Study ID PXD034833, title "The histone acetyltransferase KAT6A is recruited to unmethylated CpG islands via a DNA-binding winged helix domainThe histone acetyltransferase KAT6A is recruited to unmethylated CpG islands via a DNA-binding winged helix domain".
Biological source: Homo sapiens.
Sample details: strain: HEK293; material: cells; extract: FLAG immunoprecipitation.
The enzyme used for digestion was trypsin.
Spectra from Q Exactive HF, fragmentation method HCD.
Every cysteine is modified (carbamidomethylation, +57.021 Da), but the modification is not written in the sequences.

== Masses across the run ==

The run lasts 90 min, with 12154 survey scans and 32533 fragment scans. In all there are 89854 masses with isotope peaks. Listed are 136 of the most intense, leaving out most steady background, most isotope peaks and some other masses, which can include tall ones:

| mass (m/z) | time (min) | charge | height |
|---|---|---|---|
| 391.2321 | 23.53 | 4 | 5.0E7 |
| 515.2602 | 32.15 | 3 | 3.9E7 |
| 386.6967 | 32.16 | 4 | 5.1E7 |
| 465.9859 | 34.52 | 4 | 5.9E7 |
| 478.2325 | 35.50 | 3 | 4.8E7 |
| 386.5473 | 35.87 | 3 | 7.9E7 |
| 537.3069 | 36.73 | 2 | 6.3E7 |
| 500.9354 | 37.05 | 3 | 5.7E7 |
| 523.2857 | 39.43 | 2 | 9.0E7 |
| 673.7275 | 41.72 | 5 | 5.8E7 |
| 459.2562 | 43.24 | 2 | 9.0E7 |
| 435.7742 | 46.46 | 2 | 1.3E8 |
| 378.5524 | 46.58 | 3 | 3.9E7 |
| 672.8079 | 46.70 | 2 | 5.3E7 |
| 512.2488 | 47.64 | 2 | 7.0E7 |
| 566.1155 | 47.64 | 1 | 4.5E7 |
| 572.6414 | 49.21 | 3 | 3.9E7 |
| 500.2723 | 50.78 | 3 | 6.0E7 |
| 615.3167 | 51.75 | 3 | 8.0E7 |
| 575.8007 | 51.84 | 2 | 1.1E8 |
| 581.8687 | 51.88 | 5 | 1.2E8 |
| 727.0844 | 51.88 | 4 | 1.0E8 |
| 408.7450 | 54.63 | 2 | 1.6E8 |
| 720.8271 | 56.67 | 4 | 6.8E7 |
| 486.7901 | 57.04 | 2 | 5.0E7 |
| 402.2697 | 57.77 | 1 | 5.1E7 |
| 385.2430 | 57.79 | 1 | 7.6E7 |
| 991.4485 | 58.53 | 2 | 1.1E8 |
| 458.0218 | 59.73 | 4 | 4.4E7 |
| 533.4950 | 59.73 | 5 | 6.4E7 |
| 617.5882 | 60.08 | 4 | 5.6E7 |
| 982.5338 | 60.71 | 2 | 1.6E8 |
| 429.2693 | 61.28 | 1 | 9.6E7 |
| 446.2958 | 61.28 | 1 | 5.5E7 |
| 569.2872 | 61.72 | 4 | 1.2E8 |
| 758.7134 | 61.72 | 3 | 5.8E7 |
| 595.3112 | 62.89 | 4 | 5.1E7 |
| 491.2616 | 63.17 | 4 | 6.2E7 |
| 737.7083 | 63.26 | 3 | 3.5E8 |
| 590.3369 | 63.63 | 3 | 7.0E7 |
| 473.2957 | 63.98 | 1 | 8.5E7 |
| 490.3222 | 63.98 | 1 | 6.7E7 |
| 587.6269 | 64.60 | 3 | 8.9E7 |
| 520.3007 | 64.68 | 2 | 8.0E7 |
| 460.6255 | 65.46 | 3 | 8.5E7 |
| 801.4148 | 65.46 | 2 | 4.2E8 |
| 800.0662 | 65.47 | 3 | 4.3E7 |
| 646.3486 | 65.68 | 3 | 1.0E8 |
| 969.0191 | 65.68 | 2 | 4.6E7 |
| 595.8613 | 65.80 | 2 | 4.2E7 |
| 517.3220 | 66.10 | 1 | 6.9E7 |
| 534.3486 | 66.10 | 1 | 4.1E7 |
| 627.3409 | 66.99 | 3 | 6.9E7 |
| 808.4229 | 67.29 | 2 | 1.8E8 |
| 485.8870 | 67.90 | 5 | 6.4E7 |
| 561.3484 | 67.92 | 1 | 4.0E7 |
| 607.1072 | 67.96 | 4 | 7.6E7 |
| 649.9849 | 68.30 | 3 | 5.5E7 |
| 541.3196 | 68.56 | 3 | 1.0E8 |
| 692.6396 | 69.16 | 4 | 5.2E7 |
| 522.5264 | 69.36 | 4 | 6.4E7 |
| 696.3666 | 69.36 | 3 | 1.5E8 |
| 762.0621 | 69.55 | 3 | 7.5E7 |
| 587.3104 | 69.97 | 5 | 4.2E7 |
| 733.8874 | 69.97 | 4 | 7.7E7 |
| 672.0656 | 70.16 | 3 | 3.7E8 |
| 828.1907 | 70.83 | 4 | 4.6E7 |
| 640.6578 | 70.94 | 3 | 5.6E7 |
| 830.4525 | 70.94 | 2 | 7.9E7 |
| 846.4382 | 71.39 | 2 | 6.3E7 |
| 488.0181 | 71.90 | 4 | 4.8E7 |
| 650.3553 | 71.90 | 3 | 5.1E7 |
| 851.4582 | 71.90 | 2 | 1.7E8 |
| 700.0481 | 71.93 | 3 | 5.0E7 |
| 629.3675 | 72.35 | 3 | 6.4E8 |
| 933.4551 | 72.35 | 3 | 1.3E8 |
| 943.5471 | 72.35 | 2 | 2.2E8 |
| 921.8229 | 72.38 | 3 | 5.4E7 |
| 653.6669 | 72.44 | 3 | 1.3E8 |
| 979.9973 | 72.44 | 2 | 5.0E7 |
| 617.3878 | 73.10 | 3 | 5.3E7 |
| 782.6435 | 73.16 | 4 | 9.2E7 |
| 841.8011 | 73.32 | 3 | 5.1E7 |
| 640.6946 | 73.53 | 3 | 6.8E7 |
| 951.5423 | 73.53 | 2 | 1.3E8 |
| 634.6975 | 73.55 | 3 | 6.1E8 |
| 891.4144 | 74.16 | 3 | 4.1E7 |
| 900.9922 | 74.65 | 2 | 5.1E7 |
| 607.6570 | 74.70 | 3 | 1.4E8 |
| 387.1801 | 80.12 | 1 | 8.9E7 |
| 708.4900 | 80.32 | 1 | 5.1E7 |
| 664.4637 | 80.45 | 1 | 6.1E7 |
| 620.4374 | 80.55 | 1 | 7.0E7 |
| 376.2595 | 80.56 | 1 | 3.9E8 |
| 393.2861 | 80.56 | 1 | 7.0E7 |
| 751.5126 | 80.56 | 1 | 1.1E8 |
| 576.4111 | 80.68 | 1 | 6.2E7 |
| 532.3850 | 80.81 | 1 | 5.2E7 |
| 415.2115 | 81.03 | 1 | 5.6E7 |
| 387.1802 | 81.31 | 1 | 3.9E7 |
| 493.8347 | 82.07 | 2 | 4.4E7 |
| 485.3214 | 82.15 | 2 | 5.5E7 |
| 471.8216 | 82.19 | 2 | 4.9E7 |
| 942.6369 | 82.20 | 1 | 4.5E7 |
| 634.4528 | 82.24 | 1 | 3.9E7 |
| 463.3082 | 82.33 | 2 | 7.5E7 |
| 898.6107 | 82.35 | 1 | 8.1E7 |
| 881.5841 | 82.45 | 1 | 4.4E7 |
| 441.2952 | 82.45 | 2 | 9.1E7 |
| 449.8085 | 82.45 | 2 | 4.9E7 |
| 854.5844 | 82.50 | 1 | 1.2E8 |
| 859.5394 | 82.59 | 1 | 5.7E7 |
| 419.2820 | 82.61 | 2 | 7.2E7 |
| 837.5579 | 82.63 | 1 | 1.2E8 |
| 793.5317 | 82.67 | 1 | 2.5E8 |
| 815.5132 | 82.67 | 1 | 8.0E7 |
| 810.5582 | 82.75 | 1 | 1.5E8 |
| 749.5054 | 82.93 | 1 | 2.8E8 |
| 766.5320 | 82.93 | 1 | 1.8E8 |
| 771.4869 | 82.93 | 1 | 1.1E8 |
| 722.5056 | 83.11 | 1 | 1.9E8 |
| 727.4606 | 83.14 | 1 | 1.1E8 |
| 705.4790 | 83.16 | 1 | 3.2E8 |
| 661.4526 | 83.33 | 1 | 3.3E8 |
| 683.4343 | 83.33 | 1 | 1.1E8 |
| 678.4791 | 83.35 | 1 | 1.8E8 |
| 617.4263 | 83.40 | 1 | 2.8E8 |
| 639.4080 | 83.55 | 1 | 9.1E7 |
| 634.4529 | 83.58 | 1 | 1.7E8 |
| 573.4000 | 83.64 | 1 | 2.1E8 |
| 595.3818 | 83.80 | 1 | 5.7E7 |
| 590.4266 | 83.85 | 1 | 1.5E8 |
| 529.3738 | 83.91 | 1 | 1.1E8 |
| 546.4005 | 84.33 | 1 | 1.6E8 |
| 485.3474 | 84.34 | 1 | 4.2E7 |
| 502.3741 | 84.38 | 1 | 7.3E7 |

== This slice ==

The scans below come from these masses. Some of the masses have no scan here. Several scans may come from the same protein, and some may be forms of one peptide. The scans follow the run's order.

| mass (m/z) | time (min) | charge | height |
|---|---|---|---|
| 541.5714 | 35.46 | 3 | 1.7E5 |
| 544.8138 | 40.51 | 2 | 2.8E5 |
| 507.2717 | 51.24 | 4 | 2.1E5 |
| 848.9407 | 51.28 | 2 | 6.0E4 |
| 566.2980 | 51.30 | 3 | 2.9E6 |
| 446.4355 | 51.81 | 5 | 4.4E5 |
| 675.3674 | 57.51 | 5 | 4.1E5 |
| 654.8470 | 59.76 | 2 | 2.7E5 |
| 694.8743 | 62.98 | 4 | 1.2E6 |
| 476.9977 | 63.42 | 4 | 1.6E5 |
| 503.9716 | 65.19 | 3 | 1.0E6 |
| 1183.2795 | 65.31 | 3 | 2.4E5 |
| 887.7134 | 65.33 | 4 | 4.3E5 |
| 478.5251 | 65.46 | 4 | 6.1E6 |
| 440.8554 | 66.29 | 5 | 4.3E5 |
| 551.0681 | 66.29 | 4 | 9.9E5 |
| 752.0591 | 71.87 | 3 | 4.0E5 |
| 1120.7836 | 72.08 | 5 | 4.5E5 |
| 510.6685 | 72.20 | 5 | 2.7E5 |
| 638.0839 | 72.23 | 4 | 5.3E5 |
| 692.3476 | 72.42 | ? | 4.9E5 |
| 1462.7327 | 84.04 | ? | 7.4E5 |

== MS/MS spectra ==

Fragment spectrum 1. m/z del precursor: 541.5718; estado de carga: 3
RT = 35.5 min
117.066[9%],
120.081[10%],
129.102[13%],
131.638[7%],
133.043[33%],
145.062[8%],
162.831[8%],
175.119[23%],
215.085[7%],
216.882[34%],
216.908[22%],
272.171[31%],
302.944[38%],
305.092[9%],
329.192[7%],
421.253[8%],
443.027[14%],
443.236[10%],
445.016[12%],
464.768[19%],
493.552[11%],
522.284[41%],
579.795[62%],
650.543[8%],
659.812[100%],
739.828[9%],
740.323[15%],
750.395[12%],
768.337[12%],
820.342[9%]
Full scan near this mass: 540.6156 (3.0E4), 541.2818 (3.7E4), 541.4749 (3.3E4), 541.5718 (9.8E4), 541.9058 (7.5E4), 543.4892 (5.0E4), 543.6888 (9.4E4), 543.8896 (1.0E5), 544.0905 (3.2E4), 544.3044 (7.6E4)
What it could be: {"SGCCDDSALARSPAR": 0.99}
From: Calmodulin-regulated spectrin-associated protein 3 (CAMSAP3, Q9P1Y5)
Assignments:
a2+ 117.07
imm(C(cam)) 133.04
b2+ 145.06
y1+ 175.12
b3+ 305.09
y6++ 329.19
y8++ 421.25
y9++ 464.77
y13+++ 493.55
y10++ 522.28
y11++ 579.80
y12++ 659.81
y13++ 739.83
y14++ 768.34

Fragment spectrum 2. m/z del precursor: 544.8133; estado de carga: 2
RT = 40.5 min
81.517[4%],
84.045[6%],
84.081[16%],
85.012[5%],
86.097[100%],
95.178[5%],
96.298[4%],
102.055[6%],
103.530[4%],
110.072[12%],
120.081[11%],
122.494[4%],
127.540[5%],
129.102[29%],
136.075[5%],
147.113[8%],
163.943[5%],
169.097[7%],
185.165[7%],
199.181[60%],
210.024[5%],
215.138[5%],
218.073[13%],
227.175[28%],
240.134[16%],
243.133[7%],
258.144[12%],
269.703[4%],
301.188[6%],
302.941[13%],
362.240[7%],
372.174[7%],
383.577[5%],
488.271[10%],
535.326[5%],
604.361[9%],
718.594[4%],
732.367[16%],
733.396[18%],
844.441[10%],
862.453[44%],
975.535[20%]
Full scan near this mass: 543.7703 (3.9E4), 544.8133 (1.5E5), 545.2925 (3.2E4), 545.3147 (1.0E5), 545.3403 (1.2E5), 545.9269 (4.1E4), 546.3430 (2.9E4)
What it could be: {"ILEEIEKSK": 0.99}
From: Calmodulin-regulated spectrin-associated protein 3 (CAMSAP3, Q9P1Y5)
Assignments:
imm(E-H2O) 84.05
imm(K-NH3) 84.08
imm(L/I) 86.10
imm(E) 102.06
y1-H2O+ 129.10
y1+ 147.11
a2+ 199.18
int(LE-CO) 215.14
b2+ 227.18
int(EK-H2O) 240.13
int(LE) 243.13
int(EK) 258.14
y3+ 362.24
int(LEE) 372.17
y8++ 488.27
y5+ 604.36
y7-H2O+ 844.44
y7+ 862.45
y8+ 975.54

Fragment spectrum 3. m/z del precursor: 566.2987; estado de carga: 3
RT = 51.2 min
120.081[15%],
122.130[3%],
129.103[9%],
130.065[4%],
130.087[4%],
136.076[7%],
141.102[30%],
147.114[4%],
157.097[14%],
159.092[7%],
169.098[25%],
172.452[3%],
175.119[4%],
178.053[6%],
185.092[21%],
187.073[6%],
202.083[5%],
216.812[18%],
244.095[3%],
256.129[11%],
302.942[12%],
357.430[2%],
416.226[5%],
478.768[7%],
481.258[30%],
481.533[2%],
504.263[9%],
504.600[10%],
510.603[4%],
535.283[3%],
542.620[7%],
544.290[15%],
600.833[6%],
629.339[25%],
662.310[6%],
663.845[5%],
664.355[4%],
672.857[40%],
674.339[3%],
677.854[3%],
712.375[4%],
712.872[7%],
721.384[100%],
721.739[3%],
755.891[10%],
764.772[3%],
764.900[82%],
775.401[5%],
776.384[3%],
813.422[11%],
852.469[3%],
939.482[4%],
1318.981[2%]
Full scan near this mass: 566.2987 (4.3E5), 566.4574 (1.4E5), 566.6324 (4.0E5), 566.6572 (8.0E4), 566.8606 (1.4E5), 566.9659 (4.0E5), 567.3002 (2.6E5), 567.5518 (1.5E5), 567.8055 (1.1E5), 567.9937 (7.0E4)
What it could be: {"APSPSGLMSPSRLPGSR": 0.99}
From: Calmodulin-regulated spectrin-associated protein 3 (CAMSAP3, Q9P1Y5)
Assignments:
a2+ 141.10
int(PS-CO) 157.10
b2+ 169.10
y1+ 175.12
int(PS) 185.09
b3+ 256.13
y4+ 416.23
y9++ 478.77
y14+++ 481.26
y10-H2O++ 535.28
y16+++ 542.62
y10++ 544.29
y11++ 600.83
y12++ 629.34
y13++ 672.86
y14-H2O++ 712.38
y14-NH3++ 712.87
y14++ 721.38
y15-H2O++ 755.89
y15++ 764.90
y16++ 813.42
y8-NH3+ 852.47

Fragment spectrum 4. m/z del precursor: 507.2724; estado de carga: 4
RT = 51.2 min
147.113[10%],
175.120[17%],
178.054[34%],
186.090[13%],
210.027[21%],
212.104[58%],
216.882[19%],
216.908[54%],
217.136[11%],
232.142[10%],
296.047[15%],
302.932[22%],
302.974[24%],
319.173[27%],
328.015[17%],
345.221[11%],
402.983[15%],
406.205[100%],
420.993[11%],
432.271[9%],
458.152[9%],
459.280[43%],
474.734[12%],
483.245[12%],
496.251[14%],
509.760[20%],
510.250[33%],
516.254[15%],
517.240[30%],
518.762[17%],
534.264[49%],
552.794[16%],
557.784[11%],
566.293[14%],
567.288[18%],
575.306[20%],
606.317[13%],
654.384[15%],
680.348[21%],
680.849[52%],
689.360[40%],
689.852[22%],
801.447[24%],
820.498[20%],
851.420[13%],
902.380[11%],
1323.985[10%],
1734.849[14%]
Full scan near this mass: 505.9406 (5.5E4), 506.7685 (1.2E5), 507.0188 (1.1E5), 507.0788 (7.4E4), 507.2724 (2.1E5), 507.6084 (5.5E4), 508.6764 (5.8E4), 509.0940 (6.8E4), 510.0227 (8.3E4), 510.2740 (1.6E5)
What it could be: {"QGLTKDAHNALLDIQSSGR isolated at M+2": 0.99}
From: Eukaryotic translation initiation factor 3 subunit C (EIF3C, Q99613) (or a close relative)
Assignments:
y1+ 175.12
b2+ 186.09
y2+ 232.14
y3+ 319.17
y4+ 406.21
b9-NH3++ 474.73
b9++ 483.25
b10-H2O++ 509.76
b10-NH3++ 510.25
y5-H2O+ 516.25
y5-NH3+ 517.24
b10++ 518.76
y5+ 534.26
b11-H2O++ 566.29
b11++ 575.31
b13-H2O++ 680.35
b13-NH3++ 680.85
b13++ 689.36

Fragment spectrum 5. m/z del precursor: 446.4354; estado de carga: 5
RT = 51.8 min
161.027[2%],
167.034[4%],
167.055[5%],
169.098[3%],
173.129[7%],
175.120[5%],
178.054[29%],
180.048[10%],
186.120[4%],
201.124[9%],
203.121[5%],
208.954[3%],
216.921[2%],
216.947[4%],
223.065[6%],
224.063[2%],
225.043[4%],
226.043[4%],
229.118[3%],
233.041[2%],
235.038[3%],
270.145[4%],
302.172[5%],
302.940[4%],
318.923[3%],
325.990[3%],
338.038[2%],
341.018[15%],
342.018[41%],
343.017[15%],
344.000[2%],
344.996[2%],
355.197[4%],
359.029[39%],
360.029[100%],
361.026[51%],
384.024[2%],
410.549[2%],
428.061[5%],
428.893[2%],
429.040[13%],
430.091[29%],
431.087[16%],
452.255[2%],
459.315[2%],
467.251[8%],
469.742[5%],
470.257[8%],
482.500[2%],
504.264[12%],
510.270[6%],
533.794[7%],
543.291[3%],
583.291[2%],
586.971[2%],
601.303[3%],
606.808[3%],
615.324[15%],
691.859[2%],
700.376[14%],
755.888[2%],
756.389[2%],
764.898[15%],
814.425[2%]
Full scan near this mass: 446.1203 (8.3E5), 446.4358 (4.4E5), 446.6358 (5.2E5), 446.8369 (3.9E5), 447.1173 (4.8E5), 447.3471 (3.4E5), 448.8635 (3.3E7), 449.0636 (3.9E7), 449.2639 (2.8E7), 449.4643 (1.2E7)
What it could be: {"TVTPAMVEGIYKYNSDRKR": 0.99}
From: Calmodulin-regulated spectrin-associated protein 3 (CAMSAP3, Q9P1Y5)
Assignments:
a2+ 173.13
y1+ 175.12
b2+ 201.12
int(TPA) 270.15
b3+ 302.17
y9+++ 410.55
b5-H2O+ 452.26
y3+ 459.32
y11+++ 467.25
y7++ 469.74
b5+ 470.26
y12+++ 510.27
y8++ 533.79
y13+++ 543.29
b6-H2O+ 583.29
y14+++ 586.97
b6+ 601.30
y9-NH3++ 606.81
y9++ 615.32
y11-NH3++ 691.86
b7+ 700.38
y12-H2O++ 755.89
y12-NH3++ 756.39
y12++ 764.90
y13++ 814.43

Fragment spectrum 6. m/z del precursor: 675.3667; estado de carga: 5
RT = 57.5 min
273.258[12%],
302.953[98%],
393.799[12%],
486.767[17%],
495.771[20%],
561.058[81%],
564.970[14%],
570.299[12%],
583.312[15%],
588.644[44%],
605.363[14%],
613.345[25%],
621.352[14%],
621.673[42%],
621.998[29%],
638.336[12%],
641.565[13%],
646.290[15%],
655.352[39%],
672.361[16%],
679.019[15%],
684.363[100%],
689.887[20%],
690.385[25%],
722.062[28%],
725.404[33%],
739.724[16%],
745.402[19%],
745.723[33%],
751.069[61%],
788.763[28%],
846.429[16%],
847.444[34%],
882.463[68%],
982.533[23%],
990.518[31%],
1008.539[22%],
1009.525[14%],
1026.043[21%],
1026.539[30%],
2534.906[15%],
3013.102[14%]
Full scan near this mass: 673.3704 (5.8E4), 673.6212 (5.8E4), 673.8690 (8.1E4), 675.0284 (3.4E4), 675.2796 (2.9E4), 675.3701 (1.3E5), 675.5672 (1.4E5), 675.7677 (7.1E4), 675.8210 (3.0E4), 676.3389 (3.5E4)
What it could be: {"LSKIYSQSTLSLSTVANEAHNNLGVKRPTSR isolated at M+1": 0.90}
From: Calmodulin-regulated spectrin-associated protein 3 (CAMSAP3, Q9P1Y5)
Assignments:
b9-H2O++ 495.77
y15+++ 564.97
y16+++ 588.64
b5+ 605.36
y11++ 621.35
y17+++ 621.67
y18+++ 655.35
y19+++ 684.36
y12++ 689.89
y12++ iso1 690.39
y20+++ 722.06
y13++ 725.40
y21+++ 751.07
y22+++ 788.76
y16++ 882.46
y18++ 982.53
b9-H2O+ 990.52
b9+ 1008.54
y19++ 1026.04
y19++ iso1 1026.54

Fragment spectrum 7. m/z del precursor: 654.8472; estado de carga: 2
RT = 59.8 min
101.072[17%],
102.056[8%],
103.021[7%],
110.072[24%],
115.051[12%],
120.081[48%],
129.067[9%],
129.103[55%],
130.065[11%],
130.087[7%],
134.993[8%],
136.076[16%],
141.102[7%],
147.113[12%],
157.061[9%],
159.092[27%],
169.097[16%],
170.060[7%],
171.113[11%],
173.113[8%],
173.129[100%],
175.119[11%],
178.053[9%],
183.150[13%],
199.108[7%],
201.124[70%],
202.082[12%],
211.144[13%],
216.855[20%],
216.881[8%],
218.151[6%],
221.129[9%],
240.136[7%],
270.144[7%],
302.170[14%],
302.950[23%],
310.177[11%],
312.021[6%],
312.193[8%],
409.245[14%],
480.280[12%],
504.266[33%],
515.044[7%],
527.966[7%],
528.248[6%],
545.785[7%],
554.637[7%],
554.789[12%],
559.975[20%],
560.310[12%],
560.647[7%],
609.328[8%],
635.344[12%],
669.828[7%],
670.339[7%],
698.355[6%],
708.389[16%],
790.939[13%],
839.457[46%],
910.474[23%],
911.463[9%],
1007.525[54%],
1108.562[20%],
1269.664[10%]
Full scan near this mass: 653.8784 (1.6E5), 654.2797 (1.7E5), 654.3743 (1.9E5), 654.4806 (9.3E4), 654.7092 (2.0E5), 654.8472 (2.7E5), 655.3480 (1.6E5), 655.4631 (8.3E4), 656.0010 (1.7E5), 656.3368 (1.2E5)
What it could be: {"TVTPAMVEGIYK": 0.99}
From: Calmodulin-regulated spectrin-associated protein 3 (CAMSAP3, Q9P1Y5)
Assignments:
imm(E) 102.06
y1-H2O+ 129.10
y1-NH3+ 130.09
imm(Y) 136.08
y1+ 147.11
a2+ 173.13
b2+ 201.12
int(TPA) 270.14
b3+ 302.17
y2+ 310.18
y4+ 480.28
y9++ 504.27
int(PAMVE) 528.25
y10-H2O++ 545.79
y10++ 554.79
y5+ 609.33
y6+ 708.39
y8+ 910.47
y9+ 1007.53
y10+ 1108.56

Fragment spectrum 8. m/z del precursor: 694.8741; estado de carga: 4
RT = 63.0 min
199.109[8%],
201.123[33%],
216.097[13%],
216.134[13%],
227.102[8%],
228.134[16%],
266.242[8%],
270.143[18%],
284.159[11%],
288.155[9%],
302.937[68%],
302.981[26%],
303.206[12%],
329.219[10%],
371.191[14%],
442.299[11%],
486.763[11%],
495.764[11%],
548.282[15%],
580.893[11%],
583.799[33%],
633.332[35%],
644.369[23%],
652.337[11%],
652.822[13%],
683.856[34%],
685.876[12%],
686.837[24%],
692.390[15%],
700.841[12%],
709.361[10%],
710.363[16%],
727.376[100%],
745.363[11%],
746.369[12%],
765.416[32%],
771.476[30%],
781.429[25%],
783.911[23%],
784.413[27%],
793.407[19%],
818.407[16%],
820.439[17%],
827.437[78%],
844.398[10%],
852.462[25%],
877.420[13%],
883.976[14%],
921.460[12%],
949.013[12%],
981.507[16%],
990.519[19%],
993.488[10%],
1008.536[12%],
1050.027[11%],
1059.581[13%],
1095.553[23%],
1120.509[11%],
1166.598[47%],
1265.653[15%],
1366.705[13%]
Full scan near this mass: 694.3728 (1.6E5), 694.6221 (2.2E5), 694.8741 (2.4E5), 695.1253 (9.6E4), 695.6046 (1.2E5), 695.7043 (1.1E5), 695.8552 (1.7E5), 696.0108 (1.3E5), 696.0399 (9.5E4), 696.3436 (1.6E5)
What it could be: {"LSKIYSQSTLSLSTVANEAHNNLGVK isolated at M+2": 0.99}
From: Calmodulin-regulated spectrin-associated protein 3 (CAMSAP3, Q9P1Y5)
Assignments:
b2+ 201.12
int(SQ) 216.10
int(SK) 216.13
int(NL) 228.13
int(SLS-H2O) 270.14
int(SLS) 288.16
y3+ 303.21
b3+ 329.22
b4+ 442.30
b9-H2O++ 495.76
y10++ 548.28
y11++ 583.80
y12++ 633.33
y6+ 644.37
y19+++ 652.34
y13++ 683.86
b6+ 692.39
y14++ 727.38
y7+ 781.43
y15++ 783.91
y15++ iso1 784.41
y16++ 827.44
y8+ 852.46
y17++ 883.98
y9+ 981.51
b9-H2O+ 990.52
b9+ 1008.54
y10+ 1095.55
y11+ 1166.60
y12+ 1265.65
y13+ 1366.71

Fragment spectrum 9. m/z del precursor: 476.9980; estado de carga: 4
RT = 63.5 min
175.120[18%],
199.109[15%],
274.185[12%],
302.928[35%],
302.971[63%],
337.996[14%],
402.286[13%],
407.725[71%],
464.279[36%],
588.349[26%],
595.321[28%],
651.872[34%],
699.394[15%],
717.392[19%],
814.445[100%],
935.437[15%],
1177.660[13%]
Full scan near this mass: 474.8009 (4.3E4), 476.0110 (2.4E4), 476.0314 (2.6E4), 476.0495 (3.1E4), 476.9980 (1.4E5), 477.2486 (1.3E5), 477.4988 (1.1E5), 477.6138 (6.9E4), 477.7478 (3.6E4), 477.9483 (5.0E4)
What it could be: {"MNGKVWDLFPEADKVR": 0.90}
From: Eukaryotic translation initiation factor 3 subunit C (EIF3C, Q99613) (or a close relative)
Assignments:
y1+ 175.12
y2+ 274.19
y3+ 402.29
y7++ 407.73
y5+ 588.35
y10++ 595.32
y6+ 717.39
y7+ 814.45

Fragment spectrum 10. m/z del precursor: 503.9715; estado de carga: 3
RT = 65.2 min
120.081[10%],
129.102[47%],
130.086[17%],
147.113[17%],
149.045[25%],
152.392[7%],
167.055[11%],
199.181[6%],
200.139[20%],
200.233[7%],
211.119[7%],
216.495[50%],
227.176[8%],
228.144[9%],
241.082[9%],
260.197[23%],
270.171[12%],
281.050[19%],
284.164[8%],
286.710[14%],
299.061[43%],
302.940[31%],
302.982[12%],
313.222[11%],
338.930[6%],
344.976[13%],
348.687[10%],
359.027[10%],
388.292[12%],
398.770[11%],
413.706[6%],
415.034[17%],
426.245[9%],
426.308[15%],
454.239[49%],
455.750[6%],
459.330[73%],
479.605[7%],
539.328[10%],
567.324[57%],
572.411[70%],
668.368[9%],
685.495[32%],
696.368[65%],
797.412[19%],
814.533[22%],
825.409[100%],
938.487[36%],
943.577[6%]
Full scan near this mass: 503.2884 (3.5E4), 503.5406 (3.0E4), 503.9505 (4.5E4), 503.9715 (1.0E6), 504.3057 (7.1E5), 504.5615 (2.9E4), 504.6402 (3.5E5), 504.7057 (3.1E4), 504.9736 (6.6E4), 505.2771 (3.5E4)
What it could be: {"ARPELEELLAKLK": 0.99}
From: Large ribosomal subunit protein mL48 (MRPL48, Q96GC5)
Assignments:
y1-H2O+ 129.10
y1-NH3+ 130.09
y1+ 147.11
int(LL-CO) 199.18
int(AK) 200.14
b2-NH3+ 211.12
int(LL) 227.18
b2+ 228.14
y2+ 260.20
b5++ 284.16
y5++ 286.71
int(LAK) 313.22
b6++ 348.69
y3+ 388.29
y7-H2O++ 398.77
a4+ 426.25
int(LLAK) 426.31
b4+ 454.24
y4+ 459.33
a5+ 539.33
b5+ 567.32
y5+ 572.41
a6+ 668.37
y6+ 685.50
b6+ 696.37
a7+ 797.41
y7+ 814.53
b7+ 825.41
b8+ 938.49
y8+ 943.58

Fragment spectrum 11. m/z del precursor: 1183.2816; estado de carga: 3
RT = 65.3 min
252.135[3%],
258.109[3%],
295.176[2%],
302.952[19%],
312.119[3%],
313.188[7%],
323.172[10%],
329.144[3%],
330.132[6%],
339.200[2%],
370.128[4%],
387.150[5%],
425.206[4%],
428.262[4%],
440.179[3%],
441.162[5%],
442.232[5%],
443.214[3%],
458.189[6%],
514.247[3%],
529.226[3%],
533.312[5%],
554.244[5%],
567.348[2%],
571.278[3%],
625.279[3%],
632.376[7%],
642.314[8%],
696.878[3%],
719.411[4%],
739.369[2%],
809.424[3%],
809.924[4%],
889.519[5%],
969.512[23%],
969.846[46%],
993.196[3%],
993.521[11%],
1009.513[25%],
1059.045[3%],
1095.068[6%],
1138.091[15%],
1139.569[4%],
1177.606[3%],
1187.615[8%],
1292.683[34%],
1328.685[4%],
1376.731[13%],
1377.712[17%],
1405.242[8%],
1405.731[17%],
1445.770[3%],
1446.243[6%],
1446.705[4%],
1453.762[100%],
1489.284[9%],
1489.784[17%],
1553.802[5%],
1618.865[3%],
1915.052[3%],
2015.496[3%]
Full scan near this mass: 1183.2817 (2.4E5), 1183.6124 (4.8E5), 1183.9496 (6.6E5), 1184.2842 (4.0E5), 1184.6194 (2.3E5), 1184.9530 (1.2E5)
What it could be: {"LAQEEAPGPAPLVSAVPMATPAPAARAPAEEEVGPR": 0.90}
From: Calmodulin-regulated spectrin-associated protein 3 (CAMSAP3, Q9P1Y5)
Assignments:
int(PGP) 252.14
int(QE) 258.11
b3-H2O+ 295.18
int(EEA-H2O) 312.12
b3+ 313.19
int(APGP) 323.17
int(AQE) 329.14
int(EEA) 330.13
int(QEE) 387.15
b4-NH3+ 425.21
y4+ 428.26
b4+ 442.23
int(AQEE) 458.19
int(PGPAPL) 533.31
b5-NH3+ 554.24
int(PLVSAV) 567.35
b5+ 571.28
b6-NH3+ 625.28
b6+ 642.31
b7+ 739.37
y16++ 809.42
y16++ iso1 809.92
y20++ 1009.51
y21++ 1059.05
y23++ 1138.09
parent-NH3+++ 1177.61
y24++ 1187.62
y26++ 1292.68
y28++ 1376.73
y29++ 1405.24
y30++ 1453.76
y31++ 1489.28
y31++ iso1 1489.78
y32++ 1553.80

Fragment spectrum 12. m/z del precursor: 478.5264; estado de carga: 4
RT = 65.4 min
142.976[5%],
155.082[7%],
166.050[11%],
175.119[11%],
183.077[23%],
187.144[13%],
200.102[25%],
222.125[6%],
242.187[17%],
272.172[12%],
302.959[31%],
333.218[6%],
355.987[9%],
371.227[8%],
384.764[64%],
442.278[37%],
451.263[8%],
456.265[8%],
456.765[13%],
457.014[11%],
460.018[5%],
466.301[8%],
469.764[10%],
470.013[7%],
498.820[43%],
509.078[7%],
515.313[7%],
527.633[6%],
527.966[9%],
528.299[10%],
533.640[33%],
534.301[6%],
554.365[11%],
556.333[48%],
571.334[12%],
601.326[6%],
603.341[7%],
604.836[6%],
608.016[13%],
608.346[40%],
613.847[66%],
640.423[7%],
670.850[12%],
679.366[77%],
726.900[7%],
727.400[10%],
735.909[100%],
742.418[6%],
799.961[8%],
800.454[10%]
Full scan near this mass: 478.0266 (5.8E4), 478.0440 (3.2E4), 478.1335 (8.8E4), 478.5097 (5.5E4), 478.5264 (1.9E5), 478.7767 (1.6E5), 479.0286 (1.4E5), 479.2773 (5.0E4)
What it could be: {"AQLKLMDDLDKVLRPR": 0.99}
From: Calmodulin-regulated spectrin-associated protein 3 (CAMSAP3, Q9P1Y5)
Assignments:
y1+ 175.12
b2-NH3+ 183.08
b2+ 200.10
int(LK) 242.19
y2+ 272.17
y9+++ 371.23
y6++ 384.76
y7++ 442.28
y8++ 498.82
y13+++ 533.64
b5+ 554.37
y9++ 556.33
y14+++ 571.33
y10-H2O++ 604.84
y10++ 613.85
y5+ 640.42
y11-NH3++ 670.85
y11++ 679.37
y12-H2O++ 726.90
y12-NH3++ 727.40
y12++ 735.91
b13++ 742.42
y13++ 799.96

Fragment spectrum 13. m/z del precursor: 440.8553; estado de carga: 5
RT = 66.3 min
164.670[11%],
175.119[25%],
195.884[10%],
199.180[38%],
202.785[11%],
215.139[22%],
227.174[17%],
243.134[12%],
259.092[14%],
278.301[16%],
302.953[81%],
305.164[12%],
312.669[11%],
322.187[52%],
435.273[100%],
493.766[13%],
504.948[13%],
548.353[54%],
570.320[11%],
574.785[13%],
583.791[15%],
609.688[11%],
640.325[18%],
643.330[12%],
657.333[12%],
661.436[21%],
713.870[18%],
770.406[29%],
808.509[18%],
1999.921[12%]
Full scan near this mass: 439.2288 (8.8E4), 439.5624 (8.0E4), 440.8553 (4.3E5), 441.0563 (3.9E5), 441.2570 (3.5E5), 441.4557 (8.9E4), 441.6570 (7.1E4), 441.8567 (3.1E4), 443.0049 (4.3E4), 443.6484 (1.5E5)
What it could be: {"ILEEIEKSKANHFLILFR": 0.90}
From: Calmodulin-regulated spectrin-associated protein 3 (CAMSAP3, Q9P1Y5)
Assignments:
y1+ 175.12
a2+ 199.18
int(LE-CO) 215.14
b2+ 227.17
int(LE) 243.13
int(EE) 259.09
y2-NH3+ 305.16
y2+ 322.19
y3+ 435.27
y4+ 548.35
y5+ 661.44
b13++ 770.41
y6+ 808.51

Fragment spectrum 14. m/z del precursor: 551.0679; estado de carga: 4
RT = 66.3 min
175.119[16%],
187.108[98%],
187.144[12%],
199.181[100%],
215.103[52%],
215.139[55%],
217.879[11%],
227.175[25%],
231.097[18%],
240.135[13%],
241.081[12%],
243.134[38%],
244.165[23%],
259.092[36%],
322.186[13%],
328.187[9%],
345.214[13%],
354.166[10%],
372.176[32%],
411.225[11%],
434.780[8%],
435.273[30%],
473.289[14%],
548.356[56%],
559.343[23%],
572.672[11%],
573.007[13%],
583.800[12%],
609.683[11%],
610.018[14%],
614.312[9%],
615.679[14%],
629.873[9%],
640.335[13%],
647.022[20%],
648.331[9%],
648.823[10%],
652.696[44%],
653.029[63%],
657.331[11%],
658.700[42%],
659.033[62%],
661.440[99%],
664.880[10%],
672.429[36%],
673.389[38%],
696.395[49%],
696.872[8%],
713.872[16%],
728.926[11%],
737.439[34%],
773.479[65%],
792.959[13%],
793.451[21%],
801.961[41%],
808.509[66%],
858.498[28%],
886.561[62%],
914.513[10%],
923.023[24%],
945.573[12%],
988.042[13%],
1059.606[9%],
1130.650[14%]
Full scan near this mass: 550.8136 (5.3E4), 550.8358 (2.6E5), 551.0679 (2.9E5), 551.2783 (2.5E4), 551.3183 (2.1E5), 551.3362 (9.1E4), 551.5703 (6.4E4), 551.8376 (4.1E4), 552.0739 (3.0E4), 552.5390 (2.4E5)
What it could be: {"ILEEIEKSKANHFLILFR isolated at M+1": 0.99}
From: Calmodulin-regulated spectrin-associated protein 3 (CAMSAP3, Q9P1Y5)
Assignments:
y1+ 175.12
a2+ 199.18
int(LE-CO) 215.14
b2+ 227.18
int(EE-CO) 231.10
int(EE-H2O) 241.08
int(LE) 243.13
int(EE) 259.09
y2+ 322.19
int(LEE-H2O) 354.17
int(LEE) 372.18
y3+ 435.27
y7++ 473.29
y4+ 548.36
y14+++ 572.67
y14+++ iso1 573.01
y15+++ 615.68
y10++ 629.87
y16+++ 658.70
y16+++ iso1 659.03
y5+ 661.44
y11-NH3++ 664.88
y11++ 673.39
y17+++ 696.40
b12++ 696.87
y12-NH3++ 728.93
y12++ 737.44
y13-H2O++ 792.96
y13-NH3++ 793.45
y13++ 801.96
y6+ 808.51
y14++ 858.50
y15-NH3++ 914.51
y15++ 923.02
y7+ 945.57
y8+ 1059.61
y9+ 1130.65

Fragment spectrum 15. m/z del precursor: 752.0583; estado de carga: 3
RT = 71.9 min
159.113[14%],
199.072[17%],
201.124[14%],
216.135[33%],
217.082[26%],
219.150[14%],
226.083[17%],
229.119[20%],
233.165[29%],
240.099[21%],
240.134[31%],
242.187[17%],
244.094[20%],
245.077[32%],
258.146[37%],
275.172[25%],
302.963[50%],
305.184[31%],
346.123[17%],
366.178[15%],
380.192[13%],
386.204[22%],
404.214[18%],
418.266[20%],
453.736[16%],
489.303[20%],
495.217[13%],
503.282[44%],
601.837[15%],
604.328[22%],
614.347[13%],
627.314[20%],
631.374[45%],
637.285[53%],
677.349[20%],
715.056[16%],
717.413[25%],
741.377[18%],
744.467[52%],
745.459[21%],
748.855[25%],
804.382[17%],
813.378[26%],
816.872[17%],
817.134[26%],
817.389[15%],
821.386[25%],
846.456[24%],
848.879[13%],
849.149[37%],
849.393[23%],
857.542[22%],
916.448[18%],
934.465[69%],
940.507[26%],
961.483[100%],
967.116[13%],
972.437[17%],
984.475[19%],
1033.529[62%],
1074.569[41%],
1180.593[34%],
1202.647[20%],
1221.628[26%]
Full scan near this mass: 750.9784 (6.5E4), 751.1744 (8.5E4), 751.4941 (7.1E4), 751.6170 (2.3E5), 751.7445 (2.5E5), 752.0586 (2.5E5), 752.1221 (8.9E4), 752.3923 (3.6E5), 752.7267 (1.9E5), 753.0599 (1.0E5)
What it could be: {"VAEEHAPSIVFIDEIDAIGTK": 0.99}
From: 26S proteasome regulatory subunit 4 (PSMC1, P62191)
Assignments:
y4-NH3++ 201.12
y3+ 305.18
y4+ 418.27
y5+ 489.30
y6+ 604.33
b6+ 637.29
y7+ 717.41
b8+ 821.39
y8+ 846.46
b9-H2O+ 916.45
b9+ 934.47
y9+ 961.48
b10+ 1033.53
y10+ 1074.57
b11+ 1180.59
y11+ 1221.63

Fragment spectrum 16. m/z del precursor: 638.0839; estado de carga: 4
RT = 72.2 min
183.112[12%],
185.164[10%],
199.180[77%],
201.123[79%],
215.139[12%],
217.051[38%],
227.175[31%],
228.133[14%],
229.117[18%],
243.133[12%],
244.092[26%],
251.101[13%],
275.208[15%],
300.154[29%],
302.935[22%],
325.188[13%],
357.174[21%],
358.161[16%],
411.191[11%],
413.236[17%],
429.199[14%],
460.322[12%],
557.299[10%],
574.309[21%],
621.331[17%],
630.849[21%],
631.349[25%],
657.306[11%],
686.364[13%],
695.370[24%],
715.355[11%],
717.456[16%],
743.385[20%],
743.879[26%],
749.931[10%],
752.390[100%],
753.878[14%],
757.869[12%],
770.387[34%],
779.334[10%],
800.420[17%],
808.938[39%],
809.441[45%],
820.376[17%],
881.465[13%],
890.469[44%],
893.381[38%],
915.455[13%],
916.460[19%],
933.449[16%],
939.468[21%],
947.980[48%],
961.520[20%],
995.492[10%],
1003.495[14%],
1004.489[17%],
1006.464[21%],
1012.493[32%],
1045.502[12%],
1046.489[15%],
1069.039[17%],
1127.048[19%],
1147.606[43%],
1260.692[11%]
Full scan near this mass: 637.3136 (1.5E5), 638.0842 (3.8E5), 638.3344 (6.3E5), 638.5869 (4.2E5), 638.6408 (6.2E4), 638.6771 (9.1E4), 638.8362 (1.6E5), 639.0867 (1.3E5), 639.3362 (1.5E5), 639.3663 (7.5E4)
What it could be: {"ILADLEDYLNELWEDKEGKKK": 0.99}
From: Eukaryotic translation initiation factor 3 subunit C (EIF3C, Q99613) (or a close relative)
Assignments:
a2+ 199.18
int(DL-CO) 201.12
int(LE-CO) 215.14
b2+ 227.18
int(LN) 228.13
int(DL) 229.12
int(LE) 243.13
int(NE) 244.09
y2+ 275.21
int(LAD) 300.15
int(LNE) 357.17
int(DLE) 358.16
b4+ 413.24
int(ADLE) 429.20
y4+ 460.32
y9++ 574.31
y10++ 630.85
y10++ iso1 631.35
y11-H2O++ 686.36
y11++ 695.37
y6+ 717.46
y12-H2O++ 743.39
y12-NH3++ 743.88
y12++ 752.39
b7+ 770.39
y13-NH3++ 800.42
y13++ 808.94
y13++ iso1 809.44
y14-H2O++ 881.47
y14++ 890.47
b8-H2O+ 915.46
b8+ 933.45
y15-NH3++ 939.47
y15++ 947.98
y8+ 961.52
y16-H2O++ 1003.50
y16++ 1012.49
b17++ 1045.50
y17++ 1069.04
y9+ 1147.61
y10+ 1260.69

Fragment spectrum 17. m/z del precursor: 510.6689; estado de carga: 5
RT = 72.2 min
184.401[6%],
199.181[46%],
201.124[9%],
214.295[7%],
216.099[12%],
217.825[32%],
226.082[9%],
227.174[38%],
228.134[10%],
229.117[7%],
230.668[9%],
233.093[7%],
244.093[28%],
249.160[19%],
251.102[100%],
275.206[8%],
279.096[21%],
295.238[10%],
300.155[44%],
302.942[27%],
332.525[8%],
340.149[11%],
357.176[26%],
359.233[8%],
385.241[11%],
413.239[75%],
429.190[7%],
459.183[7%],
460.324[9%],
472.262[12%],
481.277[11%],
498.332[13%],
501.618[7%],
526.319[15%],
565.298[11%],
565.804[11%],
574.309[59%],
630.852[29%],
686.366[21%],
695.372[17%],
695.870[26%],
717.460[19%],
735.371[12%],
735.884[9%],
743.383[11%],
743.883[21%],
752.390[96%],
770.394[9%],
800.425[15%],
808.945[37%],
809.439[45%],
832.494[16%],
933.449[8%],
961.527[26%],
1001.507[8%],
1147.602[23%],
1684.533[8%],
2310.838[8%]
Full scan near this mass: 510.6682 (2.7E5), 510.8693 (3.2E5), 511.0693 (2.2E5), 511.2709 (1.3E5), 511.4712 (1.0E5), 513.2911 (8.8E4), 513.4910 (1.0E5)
Same neutral mass as scan 16, at another charge and at about the same time. Recurring here: scan 16's y6+, y8+, y9+, y9++, y10++, y11++, y12++ and y13++.
What it could be: {"ILADLEDYLNELWEDKEGKKK": 0.99}
From: Eukaryotic translation initiation factor 3 subunit C (EIF3C, Q99613) (or a close relative)
Assignments:
a2+ 199.18
int(DL-CO) 201.12
int(NE-CO) 216.10
int(NE-H2O) 226.08
b2+ 227.17
int(LN) 228.13
int(DL) 229.12
y4++ 230.67
int(NE) 244.09
int(DY-CO) 251.10
y2+ 275.21
int(DY) 279.10
int(LAD) 300.16
int(LNE) 357.18
y6++ 359.23
b4+ 413.24
y4+ 460.32
y8-H2O++ 472.26
y8++ 481.28
a5+ 498.33
b5+ 526.32
y9-H2O++ 565.30
y9-NH3++ 565.80
y9++ 574.31
y10++ 630.85
y11-H2O++ 686.37
y11++ 695.37
y11++ iso1 695.87
y6+ 717.46
y12-H2O++ 743.38
y12-NH3++ 743.88
y12++ 752.39
b7+ 770.39
y13-NH3++ 800.43
y13++ 808.95
y13++ iso1 809.44
y7+ 832.49
b8+ 933.45
y8+ 961.53
y9+ 1147.60

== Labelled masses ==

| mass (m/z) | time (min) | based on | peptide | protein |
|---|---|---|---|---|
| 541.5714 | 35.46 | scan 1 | SGCCDDSALARSPAR | CAMSAP3 |
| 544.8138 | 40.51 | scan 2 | ILEEIEKSK | CAMSAP3 |
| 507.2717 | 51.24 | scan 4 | QGLTKDAHNALLDIQSSGR isolated at M+2 | EIF3C (or a close relative) |
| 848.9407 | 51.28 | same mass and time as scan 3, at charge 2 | APSPSGLMSPSRLPGSR | CAMSAP3 |
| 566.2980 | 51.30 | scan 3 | APSPSGLMSPSRLPGSR | CAMSAP3 |
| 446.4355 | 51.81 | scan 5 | TVTPAMVEGIYKYNSDRKR | CAMSAP3 |
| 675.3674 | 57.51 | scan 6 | LSKIYSQSTLSLSTVANEAHNNLGVKRPTSR isolated at M+1 | CAMSAP3 |
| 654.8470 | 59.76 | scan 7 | TVTPAMVEGIYK | CAMSAP3 |
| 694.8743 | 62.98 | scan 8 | LSKIYSQSTLSLSTVANEAHNNLGVK isolated at M+2 | CAMSAP3 |
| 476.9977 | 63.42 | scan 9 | MNGKVWDLFPEADKVR | EIF3C (or a close relative) |
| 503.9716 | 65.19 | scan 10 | ARPELEELLAKLK | MRPL48 |
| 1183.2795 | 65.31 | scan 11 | LAQEEAPGPAPLVSAVPMATPAPAARAPAEEEVGPR | CAMSAP3 |
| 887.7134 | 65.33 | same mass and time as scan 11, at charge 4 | LAQEEAPGPAPLVSAVPMATPAPAARAPAEEEVGPR | CAMSAP3 |
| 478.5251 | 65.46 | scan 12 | AQLKLMDDLDKVLRPR | CAMSAP3 |
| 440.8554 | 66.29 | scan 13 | ILEEIEKSKANHFLILFR | CAMSAP3 |
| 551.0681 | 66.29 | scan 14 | ILEEIEKSKANHFLILFR isolated at M+1 | CAMSAP3 |
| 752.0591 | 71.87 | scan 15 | VAEEHAPSIVFIDEIDAIGTK | PSMC1 |
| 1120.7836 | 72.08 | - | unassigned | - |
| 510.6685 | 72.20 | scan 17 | ILADLEDYLNELWEDKEGKKK | EIF3C (or a close relative) |
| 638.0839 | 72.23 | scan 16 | ILADLEDYLNELWEDKEGKKK | EIF3C (or a close relative) |
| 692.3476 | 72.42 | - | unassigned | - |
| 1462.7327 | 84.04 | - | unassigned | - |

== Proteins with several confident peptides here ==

- Scans 1, 2, 3, 5, 6, 7, 8, 11, 12, 13 and 14: 10 peptides of Calmodulin-regulated spectrin-associated protein 3 (CAMSAP3, Q9P1Y5). These scans cover residues 938-973, 986-1001, 1020-1034, 1041-1088, 1146-1163 and 1192-1210 of its 1249 residues.
- Scans 4, 9, 16 and 17: 3 peptides of Eukaryotic translation initiation factor 3 subunit C (EIF3C, Q99613). These scans cover residues 109-129, 623-641 and 761-776 of its 913 residues. Each could also come from a close relative.